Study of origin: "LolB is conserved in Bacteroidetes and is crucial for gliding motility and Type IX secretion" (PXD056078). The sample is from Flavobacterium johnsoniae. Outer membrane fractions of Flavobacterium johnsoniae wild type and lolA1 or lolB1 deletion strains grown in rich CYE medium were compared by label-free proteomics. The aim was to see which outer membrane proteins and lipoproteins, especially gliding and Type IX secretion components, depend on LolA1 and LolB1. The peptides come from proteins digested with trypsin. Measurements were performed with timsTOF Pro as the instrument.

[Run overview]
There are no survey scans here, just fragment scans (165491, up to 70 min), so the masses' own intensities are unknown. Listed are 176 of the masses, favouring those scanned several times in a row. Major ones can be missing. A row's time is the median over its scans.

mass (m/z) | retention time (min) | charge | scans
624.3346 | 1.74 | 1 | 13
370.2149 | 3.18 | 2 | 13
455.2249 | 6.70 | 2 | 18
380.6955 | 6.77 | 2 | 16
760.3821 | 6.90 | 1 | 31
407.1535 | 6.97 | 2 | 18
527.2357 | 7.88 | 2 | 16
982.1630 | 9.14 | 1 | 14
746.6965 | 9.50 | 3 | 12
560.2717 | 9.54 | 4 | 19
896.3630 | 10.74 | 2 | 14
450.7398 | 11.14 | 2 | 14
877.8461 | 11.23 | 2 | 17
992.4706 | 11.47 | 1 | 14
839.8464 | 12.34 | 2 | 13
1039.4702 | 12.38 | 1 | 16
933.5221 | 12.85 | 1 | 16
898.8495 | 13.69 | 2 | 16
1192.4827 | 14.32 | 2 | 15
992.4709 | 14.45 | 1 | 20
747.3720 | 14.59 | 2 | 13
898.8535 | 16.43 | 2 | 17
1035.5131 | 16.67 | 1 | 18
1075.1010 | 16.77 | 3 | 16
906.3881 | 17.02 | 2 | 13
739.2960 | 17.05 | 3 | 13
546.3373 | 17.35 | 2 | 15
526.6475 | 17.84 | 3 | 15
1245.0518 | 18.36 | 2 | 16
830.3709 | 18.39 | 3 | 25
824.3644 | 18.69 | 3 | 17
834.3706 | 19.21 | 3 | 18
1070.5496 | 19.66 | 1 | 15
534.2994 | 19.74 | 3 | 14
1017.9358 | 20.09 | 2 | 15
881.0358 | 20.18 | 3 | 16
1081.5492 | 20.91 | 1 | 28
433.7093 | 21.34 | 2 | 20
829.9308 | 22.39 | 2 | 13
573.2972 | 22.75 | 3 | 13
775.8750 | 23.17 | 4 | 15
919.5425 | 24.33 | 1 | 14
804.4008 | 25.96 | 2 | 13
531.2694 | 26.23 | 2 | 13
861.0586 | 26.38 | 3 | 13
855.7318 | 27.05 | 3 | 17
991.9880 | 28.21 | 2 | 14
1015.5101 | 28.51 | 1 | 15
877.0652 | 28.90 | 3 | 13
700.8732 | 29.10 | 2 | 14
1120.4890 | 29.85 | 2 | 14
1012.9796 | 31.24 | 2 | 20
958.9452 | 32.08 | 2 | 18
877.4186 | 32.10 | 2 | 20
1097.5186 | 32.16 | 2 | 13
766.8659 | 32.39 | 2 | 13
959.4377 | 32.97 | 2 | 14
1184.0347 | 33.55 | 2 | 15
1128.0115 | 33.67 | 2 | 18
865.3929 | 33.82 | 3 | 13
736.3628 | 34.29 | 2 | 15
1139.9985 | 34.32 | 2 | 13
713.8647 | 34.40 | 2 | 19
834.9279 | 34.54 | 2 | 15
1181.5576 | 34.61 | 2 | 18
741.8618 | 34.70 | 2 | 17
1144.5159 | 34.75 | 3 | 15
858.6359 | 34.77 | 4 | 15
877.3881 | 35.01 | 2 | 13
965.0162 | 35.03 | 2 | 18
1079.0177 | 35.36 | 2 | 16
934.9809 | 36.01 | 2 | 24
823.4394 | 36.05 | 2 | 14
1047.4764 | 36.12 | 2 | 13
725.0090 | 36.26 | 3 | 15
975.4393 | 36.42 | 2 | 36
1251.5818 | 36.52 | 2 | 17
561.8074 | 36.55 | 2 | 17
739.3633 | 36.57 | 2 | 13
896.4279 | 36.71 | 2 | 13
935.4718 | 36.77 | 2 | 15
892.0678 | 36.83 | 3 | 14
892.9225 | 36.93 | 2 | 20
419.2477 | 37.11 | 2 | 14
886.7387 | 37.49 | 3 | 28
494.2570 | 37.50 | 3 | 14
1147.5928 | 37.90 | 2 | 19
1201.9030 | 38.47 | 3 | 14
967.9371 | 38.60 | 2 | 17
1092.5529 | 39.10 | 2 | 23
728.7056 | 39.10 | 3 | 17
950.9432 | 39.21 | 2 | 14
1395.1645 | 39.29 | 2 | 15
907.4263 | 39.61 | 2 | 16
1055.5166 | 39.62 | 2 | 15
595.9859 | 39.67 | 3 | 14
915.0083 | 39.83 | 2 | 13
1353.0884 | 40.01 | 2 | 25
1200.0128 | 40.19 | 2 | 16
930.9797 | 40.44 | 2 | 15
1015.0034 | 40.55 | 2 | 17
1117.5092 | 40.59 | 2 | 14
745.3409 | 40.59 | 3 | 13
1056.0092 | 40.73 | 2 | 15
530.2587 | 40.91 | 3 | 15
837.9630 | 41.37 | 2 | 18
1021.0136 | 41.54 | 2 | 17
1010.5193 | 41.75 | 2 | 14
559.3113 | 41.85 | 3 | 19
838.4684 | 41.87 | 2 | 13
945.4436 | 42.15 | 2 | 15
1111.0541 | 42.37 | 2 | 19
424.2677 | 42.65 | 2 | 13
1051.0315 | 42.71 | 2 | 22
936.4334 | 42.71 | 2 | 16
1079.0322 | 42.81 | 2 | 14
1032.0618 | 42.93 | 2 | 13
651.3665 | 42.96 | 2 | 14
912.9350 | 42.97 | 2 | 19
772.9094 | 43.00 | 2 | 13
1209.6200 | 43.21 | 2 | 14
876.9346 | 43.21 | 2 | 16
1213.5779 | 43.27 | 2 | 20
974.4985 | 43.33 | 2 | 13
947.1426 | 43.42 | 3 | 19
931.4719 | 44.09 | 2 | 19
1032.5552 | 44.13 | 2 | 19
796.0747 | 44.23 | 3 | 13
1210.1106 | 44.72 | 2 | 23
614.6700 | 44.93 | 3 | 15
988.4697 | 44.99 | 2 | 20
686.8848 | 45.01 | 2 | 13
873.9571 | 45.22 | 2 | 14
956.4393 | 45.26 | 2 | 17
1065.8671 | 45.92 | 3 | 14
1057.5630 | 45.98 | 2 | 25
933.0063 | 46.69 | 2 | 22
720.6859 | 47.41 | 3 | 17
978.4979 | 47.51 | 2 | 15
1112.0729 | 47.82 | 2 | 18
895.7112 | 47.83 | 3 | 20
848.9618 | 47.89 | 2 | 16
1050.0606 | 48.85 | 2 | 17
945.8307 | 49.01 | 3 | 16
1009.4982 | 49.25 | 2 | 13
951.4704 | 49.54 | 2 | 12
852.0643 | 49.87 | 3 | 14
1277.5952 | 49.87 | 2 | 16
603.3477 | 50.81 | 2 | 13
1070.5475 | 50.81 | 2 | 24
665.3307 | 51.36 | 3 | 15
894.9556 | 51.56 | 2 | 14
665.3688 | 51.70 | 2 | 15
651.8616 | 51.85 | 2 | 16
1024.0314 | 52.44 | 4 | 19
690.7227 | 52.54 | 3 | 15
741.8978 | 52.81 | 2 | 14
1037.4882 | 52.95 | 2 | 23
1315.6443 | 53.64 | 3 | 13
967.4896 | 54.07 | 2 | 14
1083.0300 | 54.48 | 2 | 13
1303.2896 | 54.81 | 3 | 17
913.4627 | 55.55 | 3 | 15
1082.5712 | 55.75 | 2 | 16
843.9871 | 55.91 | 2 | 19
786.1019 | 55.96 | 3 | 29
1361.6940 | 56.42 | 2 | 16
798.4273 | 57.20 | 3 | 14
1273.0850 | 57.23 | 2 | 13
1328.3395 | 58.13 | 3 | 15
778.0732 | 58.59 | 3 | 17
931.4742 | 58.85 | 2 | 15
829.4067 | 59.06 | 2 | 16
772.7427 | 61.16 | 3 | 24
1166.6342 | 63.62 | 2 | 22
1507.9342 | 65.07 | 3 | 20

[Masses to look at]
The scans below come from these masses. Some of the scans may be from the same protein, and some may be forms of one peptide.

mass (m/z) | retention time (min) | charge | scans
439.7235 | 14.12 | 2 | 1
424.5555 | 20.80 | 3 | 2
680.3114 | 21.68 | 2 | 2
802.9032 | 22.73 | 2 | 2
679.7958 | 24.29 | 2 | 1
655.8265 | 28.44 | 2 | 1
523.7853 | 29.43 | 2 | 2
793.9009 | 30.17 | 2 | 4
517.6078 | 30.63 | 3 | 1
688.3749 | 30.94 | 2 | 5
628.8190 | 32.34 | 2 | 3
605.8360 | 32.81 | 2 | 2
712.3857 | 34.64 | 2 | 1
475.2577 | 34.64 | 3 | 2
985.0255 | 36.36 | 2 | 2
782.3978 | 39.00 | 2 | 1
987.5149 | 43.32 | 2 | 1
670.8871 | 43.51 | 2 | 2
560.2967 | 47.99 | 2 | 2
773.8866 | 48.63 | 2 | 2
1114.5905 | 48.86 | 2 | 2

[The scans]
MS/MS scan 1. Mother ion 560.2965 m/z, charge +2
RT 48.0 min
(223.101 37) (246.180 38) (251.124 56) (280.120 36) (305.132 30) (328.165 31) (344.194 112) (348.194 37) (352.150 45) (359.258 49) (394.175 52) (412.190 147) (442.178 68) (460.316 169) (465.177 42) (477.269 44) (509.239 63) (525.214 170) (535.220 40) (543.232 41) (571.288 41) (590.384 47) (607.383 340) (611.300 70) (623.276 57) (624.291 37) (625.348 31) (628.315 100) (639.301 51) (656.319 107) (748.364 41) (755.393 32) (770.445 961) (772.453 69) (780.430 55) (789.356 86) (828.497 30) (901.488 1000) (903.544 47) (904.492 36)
Ions assigned: 246.180 y2+, 394.175 internal YFT-H2O, 412.190 internal YFT, 442.178 internal FMY, 460.316 y4+, 543.232 internal MYFT, 607.383 y5+, 770.445 y6+, 901.488 y7+
Proposed peptide: AFMYFTLVK (0.99)
Source protein: Starch-binding associating with outer membrane (SAMN05444388_10451, A0A1M5M536)

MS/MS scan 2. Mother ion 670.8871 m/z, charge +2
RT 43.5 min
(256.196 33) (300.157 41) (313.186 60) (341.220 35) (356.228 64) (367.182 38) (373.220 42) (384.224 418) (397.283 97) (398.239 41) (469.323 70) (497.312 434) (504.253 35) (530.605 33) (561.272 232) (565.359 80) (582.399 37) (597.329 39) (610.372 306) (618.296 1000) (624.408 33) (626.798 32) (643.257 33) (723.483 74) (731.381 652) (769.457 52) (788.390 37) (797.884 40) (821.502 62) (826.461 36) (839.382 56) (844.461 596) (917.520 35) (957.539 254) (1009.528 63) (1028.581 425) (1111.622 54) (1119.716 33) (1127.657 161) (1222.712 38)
Ions assigned: 313.186 b3+, 341.220 internal ILGG, 356.228 a4+, 384.224 b4+, 397.283 internal VAII, 497.312 b5+, 504.253 y5+, 561.272 y6+, 618.296 y7+, 723.483 b7+, 731.381 y8+, 826.461 y9-H2O+, 844.461 y9+, 957.539 y10+, 1028.581 y11+, 1127.657 y12+
Proposed peptide: NVVAIILGGGQGSR (0.99)
Source protein: Glucose-1-phosphate adenylyltransferase (SAMN05444388_115111, A0A1M5V2U2)

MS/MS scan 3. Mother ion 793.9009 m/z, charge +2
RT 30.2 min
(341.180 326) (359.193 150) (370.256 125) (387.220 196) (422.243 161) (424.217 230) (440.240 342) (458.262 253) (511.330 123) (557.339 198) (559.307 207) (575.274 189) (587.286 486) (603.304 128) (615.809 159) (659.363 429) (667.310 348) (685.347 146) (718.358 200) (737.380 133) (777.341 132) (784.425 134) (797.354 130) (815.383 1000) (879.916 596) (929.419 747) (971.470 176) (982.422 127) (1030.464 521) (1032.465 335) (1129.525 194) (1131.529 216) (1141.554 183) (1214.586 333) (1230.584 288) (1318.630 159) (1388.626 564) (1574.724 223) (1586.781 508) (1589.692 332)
Ions assigned: 359.193 internal VAST, 424.217 y3+, 458.262 b5+, 557.339 b6+, 587.286 y4+, 815.383 y6+, 929.419 y7+, 1030.464 y8+, 1129.525 y9+, 1230.584 y10+, 1388.626 y12+, 1586.781 p+
Proposed peptide: VVASTVTNPMYNYK (0.99)
Source protein: Starch-binding associating with outer membrane (SAMN05444388_10451, A0A1M5M536)

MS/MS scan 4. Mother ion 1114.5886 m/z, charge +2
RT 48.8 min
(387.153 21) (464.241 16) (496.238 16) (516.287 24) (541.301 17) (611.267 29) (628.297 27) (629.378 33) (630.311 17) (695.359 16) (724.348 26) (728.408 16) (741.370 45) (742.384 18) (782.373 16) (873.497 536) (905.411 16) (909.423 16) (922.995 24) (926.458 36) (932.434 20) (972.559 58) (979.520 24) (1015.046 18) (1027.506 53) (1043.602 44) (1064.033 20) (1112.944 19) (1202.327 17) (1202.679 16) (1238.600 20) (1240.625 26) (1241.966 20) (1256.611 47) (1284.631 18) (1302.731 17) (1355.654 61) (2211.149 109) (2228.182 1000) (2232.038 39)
Ions assigned: 516.287 y4+, 611.267 b6-NH3+, 628.297 b6+, 629.378 y5+, 724.348 b7-NH3+, 741.370 b7+, 873.497 y7+, 909.423 b9-NH3+, 926.458 b9+, 972.559 y8+, 1027.506 b10+, 1043.602 y9+, 1238.600 b13-H2O+, 1256.611 b13+, 1302.731 y12+, 1355.654 b14+, 2228.182 p+
Proposed peptide: AEALNELGQTSAAVPFLNQVR (0.90)
Source protein: Starch-binding associating with outer membrane (SAMN05444388_10451, A0A1M5M536)

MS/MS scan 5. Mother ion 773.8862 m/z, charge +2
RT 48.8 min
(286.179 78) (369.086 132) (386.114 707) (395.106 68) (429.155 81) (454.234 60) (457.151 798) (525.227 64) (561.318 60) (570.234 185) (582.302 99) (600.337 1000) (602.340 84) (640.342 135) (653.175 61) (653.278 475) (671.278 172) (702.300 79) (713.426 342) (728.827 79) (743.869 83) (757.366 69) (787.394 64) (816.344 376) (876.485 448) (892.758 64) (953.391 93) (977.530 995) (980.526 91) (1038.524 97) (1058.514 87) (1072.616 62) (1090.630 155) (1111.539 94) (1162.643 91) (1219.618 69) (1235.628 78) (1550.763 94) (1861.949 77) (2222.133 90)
Ions assigned: 286.179 internal ALT, 369.086 b3-NH3+, 386.114 b3+, 429.155 a4+, 454.234 internal PQLD, 457.151 b4+, 570.234 b5+, 600.337 y5+, 653.278 b6-H2O+, 671.278 b6+, 713.426 y6+, 816.344 b7-H2O+, 876.485 y7+, 977.530 y8+, 1072.616 y9-H2O+, 1090.630 y9+
Proposed peptide: C[+57.0215]N[-17.0265]QALTYLPQLDK (0.50) or C[+57.0215]NQ[-17.0265]ALTYLPQLDK (0.25)
The doubt is over which residue is modified.
Source protein: Starch-binding associating with outer membrane (SAMN05444388_10451, A0A1M5M536), if the peptide is right

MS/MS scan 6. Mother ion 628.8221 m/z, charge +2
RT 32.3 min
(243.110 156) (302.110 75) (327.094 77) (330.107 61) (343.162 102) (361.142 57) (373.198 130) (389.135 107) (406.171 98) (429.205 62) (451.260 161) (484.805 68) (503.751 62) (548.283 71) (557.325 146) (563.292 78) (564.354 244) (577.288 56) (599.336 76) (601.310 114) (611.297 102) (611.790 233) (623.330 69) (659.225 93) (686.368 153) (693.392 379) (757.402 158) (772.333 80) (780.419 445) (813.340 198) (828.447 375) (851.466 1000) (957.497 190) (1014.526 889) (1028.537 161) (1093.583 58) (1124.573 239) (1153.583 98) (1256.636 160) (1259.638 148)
Ions assigned: 343.162 internal AEAA, 429.205 b4+, 557.325 y5+, 686.368 y6+, 757.402 y7+, 828.447 y8+, 957.497 y9+, 1028.537 y10+, 1124.573 y11-NH3+, 1256.636 p+
Proposed peptide: DLAEAAEALPEK (0.99)
Source protein: Starch-binding associating with outer membrane (SAMN05444388_10451, A0A1M5M536)

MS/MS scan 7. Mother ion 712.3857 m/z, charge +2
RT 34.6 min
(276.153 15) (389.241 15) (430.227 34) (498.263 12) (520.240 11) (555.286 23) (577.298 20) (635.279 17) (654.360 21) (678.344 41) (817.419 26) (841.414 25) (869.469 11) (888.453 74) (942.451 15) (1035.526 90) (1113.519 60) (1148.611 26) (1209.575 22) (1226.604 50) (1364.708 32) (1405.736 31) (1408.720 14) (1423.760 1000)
Ions assigned: 276.153 y2+, 389.241 y3+, 555.286 b5+, 577.298 y10-NH3++, 654.360 b6+, 817.419 b7+, 869.469 y7+, 888.453 b8+, 1035.526 b9+, 1148.611 b10+, 1423.760 p+
Proposed peptide: RPVSDVYAFIEK (0.99)
Source protein: Starch-binding associating with outer membrane (SAMN05444388_10451, A0A1M5M536)

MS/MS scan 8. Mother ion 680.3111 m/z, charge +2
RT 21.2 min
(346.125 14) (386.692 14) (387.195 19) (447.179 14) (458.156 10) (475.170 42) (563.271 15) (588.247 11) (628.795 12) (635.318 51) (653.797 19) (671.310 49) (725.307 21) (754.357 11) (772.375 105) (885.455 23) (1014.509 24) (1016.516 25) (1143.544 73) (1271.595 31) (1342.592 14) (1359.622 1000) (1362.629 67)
Ions assigned: 346.125 b3+, 386.692 y6++, 475.170 b4+, 563.271 y9-H2O++, 588.247 b5+, 635.318 y5+, 671.310 p-H2O++, 725.307 b6+, 754.357 y6-H2O+, 772.375 y6+, 885.455 y7+, 1014.509 y8+, 1143.544 y9+, 1359.622 p+
Proposed peptide: SEEEIHSELMR (0.99)
Source protein: L-serine dehydratase (SAMN05444388_102240, A0A1M5ITW8)

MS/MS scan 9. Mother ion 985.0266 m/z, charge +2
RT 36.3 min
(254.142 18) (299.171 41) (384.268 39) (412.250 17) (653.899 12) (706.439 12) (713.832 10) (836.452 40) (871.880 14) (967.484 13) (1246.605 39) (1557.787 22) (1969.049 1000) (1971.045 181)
Ions assigned: 299.171 b3+, 412.250 b4+, 1246.605 y10+, 1557.787 y13+, 1969.049 p+
Proposed peptide: LANIPLTPEDKEMQLTR (0.60)
Source protein: Starch-binding associating with outer membrane (SAMN05444388_10451, A0A1M5M536), if the peptide is right

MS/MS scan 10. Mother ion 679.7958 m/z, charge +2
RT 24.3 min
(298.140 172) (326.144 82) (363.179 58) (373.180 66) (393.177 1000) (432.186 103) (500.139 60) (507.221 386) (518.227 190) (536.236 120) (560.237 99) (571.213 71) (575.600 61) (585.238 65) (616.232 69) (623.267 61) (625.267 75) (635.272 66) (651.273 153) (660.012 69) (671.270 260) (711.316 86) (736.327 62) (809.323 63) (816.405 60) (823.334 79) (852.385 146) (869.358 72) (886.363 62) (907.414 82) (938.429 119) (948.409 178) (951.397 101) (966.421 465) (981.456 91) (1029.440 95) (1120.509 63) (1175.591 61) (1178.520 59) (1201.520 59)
Ions assigned: 298.140 b3-H2O+, 326.144 internal NPGG, 393.177 y4+, 507.221 y5+, 518.227 b5-H2O+, 536.236 b5+, 623.267 b6+, 635.272 y6+, 736.327 y7+, 852.385 b8+, 938.429 a9+, 948.409 b9-H2O+, 966.421 b9+
Proposed peptide: ESVGYSTQNPGGY (0.99)
Source protein: Starch-binding associating with outer membrane (SAMN05444388_10451, A0A1M5M536)

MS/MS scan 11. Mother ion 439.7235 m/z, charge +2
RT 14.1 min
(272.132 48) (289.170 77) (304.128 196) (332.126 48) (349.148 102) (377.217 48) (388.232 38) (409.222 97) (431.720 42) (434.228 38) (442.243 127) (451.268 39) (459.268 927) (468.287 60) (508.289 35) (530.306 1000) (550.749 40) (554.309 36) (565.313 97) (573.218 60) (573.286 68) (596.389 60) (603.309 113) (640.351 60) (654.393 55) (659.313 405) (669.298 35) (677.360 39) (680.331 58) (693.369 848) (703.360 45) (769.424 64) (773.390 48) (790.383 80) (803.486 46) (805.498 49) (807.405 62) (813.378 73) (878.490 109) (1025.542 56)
Ions assigned: 272.132 y2-NH3+, 332.126 b3-NH3+, 349.148 b3+, 442.243 y4-NH3+, 459.268 y4+, 530.306 y5+, 693.369 y6+, 790.383 y7-NH3+, 807.405 y7+
Proposed peptide: ANYAGINR (0.90)
Source protein: Starch-binding associating with outer membrane (SAMN05444388_10451, A0A1M5M536)

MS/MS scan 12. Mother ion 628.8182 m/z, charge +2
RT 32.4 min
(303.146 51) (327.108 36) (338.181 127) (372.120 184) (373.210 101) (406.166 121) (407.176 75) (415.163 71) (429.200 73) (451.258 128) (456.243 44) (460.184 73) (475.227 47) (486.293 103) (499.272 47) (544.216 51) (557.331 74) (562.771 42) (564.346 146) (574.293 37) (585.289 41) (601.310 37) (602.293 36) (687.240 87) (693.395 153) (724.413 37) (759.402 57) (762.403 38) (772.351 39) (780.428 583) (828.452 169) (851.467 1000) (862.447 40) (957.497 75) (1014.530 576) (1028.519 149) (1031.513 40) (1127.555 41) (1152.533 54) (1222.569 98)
Same precursor as scan 6 and at about the same time. Shared peaks include that scan's b4+, y5+, y8+, y9+ and y10+.
Ions assigned: 373.210 y3+, 429.200 b4+, 486.293 y4+, 557.331 y5+, 828.452 y8+, 957.497 y9+, 1028.519 y10+
Proposed peptide: DLAEAAEALPEK (0.90)
Source protein: Starch-binding associating with outer membrane (SAMN05444388_10451, A0A1M5M536)

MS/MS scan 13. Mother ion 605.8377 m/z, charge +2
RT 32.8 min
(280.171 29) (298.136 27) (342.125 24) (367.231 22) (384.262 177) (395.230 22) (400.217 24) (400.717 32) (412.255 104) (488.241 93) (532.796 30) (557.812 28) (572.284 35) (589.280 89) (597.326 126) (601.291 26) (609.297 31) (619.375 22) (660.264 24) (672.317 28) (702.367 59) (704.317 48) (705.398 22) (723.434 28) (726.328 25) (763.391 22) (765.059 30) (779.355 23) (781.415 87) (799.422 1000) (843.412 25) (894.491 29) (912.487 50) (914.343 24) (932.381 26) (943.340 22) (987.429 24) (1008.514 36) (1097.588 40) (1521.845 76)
Ions assigned: 384.262 a4+, 395.230 b4-NH3+, 400.217 y7++, 412.255 b4+, 488.241 y4+, 589.280 y5+, 597.326 p-NH3++, 702.367 y6+, 723.434 b7+, 781.415 y7-H2O+, 799.422 y7+, 894.491 y8-H2O+, 912.487 y8+, 1097.588 y10+
Proposed peptide: LANIPLTPEDK (0.99)
Source protein: Starch-binding associating with outer membrane (SAMN05444388_10451, A0A1M5M536)

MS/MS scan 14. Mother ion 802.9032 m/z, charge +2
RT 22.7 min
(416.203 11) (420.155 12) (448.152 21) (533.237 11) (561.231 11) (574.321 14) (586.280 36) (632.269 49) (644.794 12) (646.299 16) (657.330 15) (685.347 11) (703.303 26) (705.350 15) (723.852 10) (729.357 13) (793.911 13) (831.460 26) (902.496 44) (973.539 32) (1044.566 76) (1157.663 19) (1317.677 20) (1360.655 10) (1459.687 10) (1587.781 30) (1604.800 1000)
Ions assigned: 703.303 y5+, 831.460 b6+, 902.496 b7+, 1604.800 p+
Proposed peptide: ERRLEFAFEHDR (0.50)
Source protein: a variant or close relative of Starch-binding associating with outer membrane (SAMN05444388_10451, A0A1M5M536), if the peptide is right

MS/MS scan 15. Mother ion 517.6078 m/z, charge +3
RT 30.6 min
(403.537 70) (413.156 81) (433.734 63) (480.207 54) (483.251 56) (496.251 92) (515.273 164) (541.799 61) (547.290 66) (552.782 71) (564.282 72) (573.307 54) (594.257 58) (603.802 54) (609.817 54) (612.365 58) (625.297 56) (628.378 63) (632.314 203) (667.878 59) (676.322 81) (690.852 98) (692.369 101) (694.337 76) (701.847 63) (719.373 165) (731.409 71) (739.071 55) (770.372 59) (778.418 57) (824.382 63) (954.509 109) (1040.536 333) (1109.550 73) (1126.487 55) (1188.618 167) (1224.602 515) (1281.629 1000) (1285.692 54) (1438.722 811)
Ions assigned: 433.734 y7++, 515.273 y4+, 547.290 b12++, 564.282 y10++, 603.802 y11-H2O++, 632.314 y12-H2O++, 690.852 y13++, 719.373 y14++, 1040.536 y9+, 1109.550 y10-H2O+, 1224.602 y11+, 1281.629 y12+
Proposed peptide: IGVGPSSSHTLGPWR (0.99)
Source protein: L-serine dehydratase (SAMN05444388_102240, A0A1M5ITW8)

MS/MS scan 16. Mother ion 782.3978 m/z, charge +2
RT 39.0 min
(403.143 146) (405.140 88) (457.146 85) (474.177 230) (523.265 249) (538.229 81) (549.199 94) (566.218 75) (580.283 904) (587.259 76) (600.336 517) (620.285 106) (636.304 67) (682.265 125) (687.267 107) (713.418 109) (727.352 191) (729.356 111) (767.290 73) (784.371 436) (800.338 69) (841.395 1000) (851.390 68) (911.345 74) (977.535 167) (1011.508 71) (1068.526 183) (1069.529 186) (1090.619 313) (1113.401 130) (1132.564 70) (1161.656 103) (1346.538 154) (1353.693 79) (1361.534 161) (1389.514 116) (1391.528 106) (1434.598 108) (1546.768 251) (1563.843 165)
Ions assigned: 403.143 b3+, 457.146 b4-NH3+, 474.177 b4+, 587.259 b5+, 600.336 y5+, 713.418 y6+, 977.535 y8+, 1090.619 y9+, 1161.656 y10+
Proposed peptide: C[+57.0215]NQALTYLPQLDK (0.90)
Source protein: Starch-binding associating with outer membrane (SAMN05444388_10451, A0A1M5M536)

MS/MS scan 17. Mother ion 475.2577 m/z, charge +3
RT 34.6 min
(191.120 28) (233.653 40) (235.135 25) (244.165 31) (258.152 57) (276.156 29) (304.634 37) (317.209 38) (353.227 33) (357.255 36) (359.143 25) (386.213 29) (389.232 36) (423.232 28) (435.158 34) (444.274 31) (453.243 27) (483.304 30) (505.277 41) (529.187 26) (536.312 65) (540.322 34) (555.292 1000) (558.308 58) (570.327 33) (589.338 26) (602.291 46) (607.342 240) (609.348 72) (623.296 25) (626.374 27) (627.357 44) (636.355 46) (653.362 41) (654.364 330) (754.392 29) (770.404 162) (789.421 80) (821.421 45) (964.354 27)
The same neutral mass as scan 7, in a different charge state and at about the same time. Recurring here: that scan's b5+, b6+, y2+ and y3+.
Ions assigned: 276.156 y2+, 353.227 b3+, 389.232 y3+, 423.232 b4-NH3+, 536.312 y4+, 555.292 b5+, 589.338 y5-H2O+, 607.342 y5+, 636.355 b6-H2O+, 654.364 b6+, 770.404 y6+
Proposed peptide: RPVSDVYAFIEK (0.99)
Source protein: Starch-binding associating with outer membrane (SAMN05444388_10451, A0A1M5M536)

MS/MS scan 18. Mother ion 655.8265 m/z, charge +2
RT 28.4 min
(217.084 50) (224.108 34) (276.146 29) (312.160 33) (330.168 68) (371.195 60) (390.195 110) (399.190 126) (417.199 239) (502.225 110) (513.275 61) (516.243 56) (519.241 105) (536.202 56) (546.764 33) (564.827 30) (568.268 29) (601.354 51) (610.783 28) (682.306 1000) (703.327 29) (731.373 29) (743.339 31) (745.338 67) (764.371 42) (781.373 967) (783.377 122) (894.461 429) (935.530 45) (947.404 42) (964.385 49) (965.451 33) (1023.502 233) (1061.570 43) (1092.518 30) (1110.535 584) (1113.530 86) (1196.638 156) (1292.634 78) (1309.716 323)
Ions assigned: 217.084 internal SE, 330.168 internal ISE, 390.195 y3+, 399.190 b4-H2O+, 417.199 b4+, 519.241 y4+, 536.202 internal YENE, 546.764 y9-H2O++, 682.306 y5+, 781.373 y6+, 894.461 y7+, 1023.502 y8+, 1092.518 y9-H2O+, 1110.535 y9+
Proposed peptide: SISEIVYENEK (0.99)
Source protein: L-serine dehydratase (SAMN05444388_102240, A0A1M5ITW8)

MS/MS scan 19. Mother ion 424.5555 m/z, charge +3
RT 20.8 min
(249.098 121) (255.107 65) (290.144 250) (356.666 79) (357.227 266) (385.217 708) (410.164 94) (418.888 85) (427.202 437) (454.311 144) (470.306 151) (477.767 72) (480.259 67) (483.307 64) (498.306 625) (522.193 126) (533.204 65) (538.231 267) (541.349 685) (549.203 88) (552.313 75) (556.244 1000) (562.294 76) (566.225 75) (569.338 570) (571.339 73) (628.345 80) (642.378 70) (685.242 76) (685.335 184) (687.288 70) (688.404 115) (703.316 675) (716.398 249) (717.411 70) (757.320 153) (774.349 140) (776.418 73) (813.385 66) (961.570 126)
Ions assigned: 290.144 y2+, 385.217 b3+, 427.202 y3+, 538.231 y4-H2O+, 552.313 b5-NH3+, 556.244 y4+, 569.338 b5+, 703.316 y5+, 716.398 b6+, 757.320 y6-NH3+, 774.349 y6+
Proposed peptide: RVELAFEHDR (0.99)
Source protein: Starch-binding associating with outer membrane (SAMN05444388_10451, A0A1M5M536)

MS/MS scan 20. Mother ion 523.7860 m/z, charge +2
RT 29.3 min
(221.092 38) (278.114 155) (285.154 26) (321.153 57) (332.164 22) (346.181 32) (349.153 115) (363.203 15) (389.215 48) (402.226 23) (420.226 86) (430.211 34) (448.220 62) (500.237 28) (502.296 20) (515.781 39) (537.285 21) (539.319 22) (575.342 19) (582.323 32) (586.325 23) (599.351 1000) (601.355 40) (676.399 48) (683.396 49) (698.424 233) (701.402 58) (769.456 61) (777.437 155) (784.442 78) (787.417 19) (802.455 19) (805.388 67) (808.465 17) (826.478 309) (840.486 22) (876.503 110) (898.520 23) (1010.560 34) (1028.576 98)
Ions assigned: 221.092 b2+, 278.114 b3+, 349.153 b4+, 389.215 y3+, 420.226 a5+, 430.211 b5-H2O+, 448.220 b5+, 502.296 y4+, 582.323 y5-NH3+, 599.351 y5+, 698.424 y6+, 769.456 y7+, 808.465 y8-H2O+, 826.478 y8+
Proposed peptide: GYGAVPIVDR (0.99)
Source protein: Starch-binding associating with outer membrane (SAMN05444388_10451, A0A1M5M536)
Another precursor seems to contribute: GIVTTTDVIK, charge 2, m/z 523.81; its peaks: 575.342 y5+, 777.437 y7+, 787.417 b8+, 876.503 y8+

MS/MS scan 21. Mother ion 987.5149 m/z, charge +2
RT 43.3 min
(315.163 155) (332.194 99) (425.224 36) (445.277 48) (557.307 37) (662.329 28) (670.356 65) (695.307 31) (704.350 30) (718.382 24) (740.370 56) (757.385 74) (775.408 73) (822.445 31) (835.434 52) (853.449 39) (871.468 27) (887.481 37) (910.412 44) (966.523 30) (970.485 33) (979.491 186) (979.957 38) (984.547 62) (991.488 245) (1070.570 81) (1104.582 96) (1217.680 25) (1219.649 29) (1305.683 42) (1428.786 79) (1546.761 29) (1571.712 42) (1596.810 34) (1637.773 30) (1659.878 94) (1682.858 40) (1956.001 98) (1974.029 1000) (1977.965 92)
Ions assigned: 315.163 b3+, 332.194 y3+, 445.277 y4+, 670.356 b6+, 718.382 y6+, 740.370 b7-NH3+, 757.385 b7+, 775.408 y7+, 853.449 b8-NH3+, 966.523 b9-NH3+, 991.488 y9+, 1070.570 b10+, 1104.582 y10+, 1217.680 y11+, 1546.761 y14+, 1659.878 y15+, 1974.029 p+
Proposed peptide: NSIINQSLISEGC[+57.0215]IINAK (0.99)
Source protein: Glucose-1-phosphate adenylyltransferase (SAMN05444388_115111, A0A1M5V2U2)

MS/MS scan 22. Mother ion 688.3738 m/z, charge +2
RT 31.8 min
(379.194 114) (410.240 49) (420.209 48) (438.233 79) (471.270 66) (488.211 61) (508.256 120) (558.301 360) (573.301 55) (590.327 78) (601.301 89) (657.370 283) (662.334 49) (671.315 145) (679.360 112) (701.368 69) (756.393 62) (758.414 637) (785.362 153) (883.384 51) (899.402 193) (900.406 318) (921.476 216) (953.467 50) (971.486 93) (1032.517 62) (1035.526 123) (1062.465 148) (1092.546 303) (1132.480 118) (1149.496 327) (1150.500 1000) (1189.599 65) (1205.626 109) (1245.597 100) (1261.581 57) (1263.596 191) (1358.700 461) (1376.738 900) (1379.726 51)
Ions assigned: 438.233 b5-NH3+, 471.270 y4+, 558.301 y5+, 601.301 b6-NH3+, 657.370 y6+, 679.360 p-H2O++, 701.368 b7-H2O+, 758.414 y7+, 921.476 y8+, 1035.526 y9+, 1092.546 y10+, 1205.626 y11+
Proposed peptide: LGIGNYTVSQAPR (0.99)
Source protein: Starch-binding associating with outer membrane (SAMN05444388_10451, A0A1M5M536)
Another precursor seems to contribute: IISYNNYEGFR, charge 2, m/z 688.34; its peaks: 508.256 y4+, 671.315 y5+, 785.362 y6+, 899.402 y7+, 1062.465 y8+, 1149.496 y9+

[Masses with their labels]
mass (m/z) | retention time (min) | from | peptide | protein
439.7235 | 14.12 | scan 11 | ANYAGINR | Starch-binding associating with outer membrane (A0A1M5M536)
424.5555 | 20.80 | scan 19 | RVELAFEHDR | Starch-binding associating with outer membrane (A0A1M5M536)
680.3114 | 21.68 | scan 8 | SEEEIHSELMR | L-serine dehydratase (A0A1M5ITW8)
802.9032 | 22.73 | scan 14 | ERRLEFAFEHDR (uncertain) | a variant or close relative of Starch-binding associating with outer membrane (A0A1M5M536), if the peptide is right
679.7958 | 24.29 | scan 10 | ESVGYSTQNPGGY | Starch-binding associating with outer membrane (A0A1M5M536)
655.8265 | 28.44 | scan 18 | SISEIVYENEK | L-serine dehydratase (A0A1M5ITW8)
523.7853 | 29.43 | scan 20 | GYGAVPIVDR | Starch-binding associating with outer membrane (A0A1M5M536)
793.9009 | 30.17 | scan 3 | VVASTVTNPMYNYK | Starch-binding associating with outer membrane (A0A1M5M536)
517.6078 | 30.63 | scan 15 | IGVGPSSSHTLGPWR | L-serine dehydratase (A0A1M5ITW8)
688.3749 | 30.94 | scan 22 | LGIGNYTVSQAPR | Starch-binding associating with outer membrane (A0A1M5M536)
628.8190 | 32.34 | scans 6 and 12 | DLAEAAEALPEK | Starch-binding associating with outer membrane (A0A1M5M536)
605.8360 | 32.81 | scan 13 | LANIPLTPEDK | Starch-binding associating with outer membrane (A0A1M5M536)
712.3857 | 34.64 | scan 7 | RPVSDVYAFIEK | Starch-binding associating with outer membrane (A0A1M5M536)
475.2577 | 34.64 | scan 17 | RPVSDVYAFIEK | Starch-binding associating with outer membrane (A0A1M5M536)
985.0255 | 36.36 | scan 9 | LANIPLTPEDKEMQLTR (uncertain) | Starch-binding associating with outer membrane (A0A1M5M536), if the peptide is right
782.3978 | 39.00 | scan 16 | C[+57.0215]NQALTYLPQLDK | Starch-binding associating with outer membrane (A0A1M5M536)
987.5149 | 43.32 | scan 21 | NSIINQSLISEGC[+57.0215]IINAK | Glucose-1-phosphate adenylyltransferase (A0A1M5V2U2)
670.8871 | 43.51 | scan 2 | NVVAIILGGGQGSR | Glucose-1-phosphate adenylyltransferase (A0A1M5V2U2)
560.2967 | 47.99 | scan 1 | AFMYFTLVK | Starch-binding associating with outer membrane (A0A1M5M536)
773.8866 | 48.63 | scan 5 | C[+57.0215]N[-17.0265]QALTYLPQLDK (uncertain) | Starch-binding associating with outer membrane (A0A1M5M536), if the peptide is right
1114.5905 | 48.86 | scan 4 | AEALNELGQTSAAVPFLNQVR | Starch-binding associating with outer membrane (A0A1M5M536)

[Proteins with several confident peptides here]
- Scans 1, 3, 4, 6, 7, 10, 11, 12, 13, 16, 17, 19, 20 and 22: 12 peptides of Starch-binding associating with outer membrane (SAMN05444388_10451, A0A1M5M536). These scans cover residues 110-130, 148-177, 184-207, 286-298, 341-354, 383-403, 428-437 and 475-487 of its 487 residues. Scans 5, 9 and 14 may belong here too.
- Scans 2 and 21: 2 peptides of Glucose-1-phosphate adenylyltransferase (SAMN05444388_115111, A0A1M5V2U2). These scans cover residues 7-20 and 301-318 of its 426 residues.
- Scans 8, 15 and 18: 3 peptides of L-serine dehydratase (SAMN05444388_102240, A0A1M5ITW8). These scans cover residues 13-27, 191-201 and 205-215 of its 475 residues.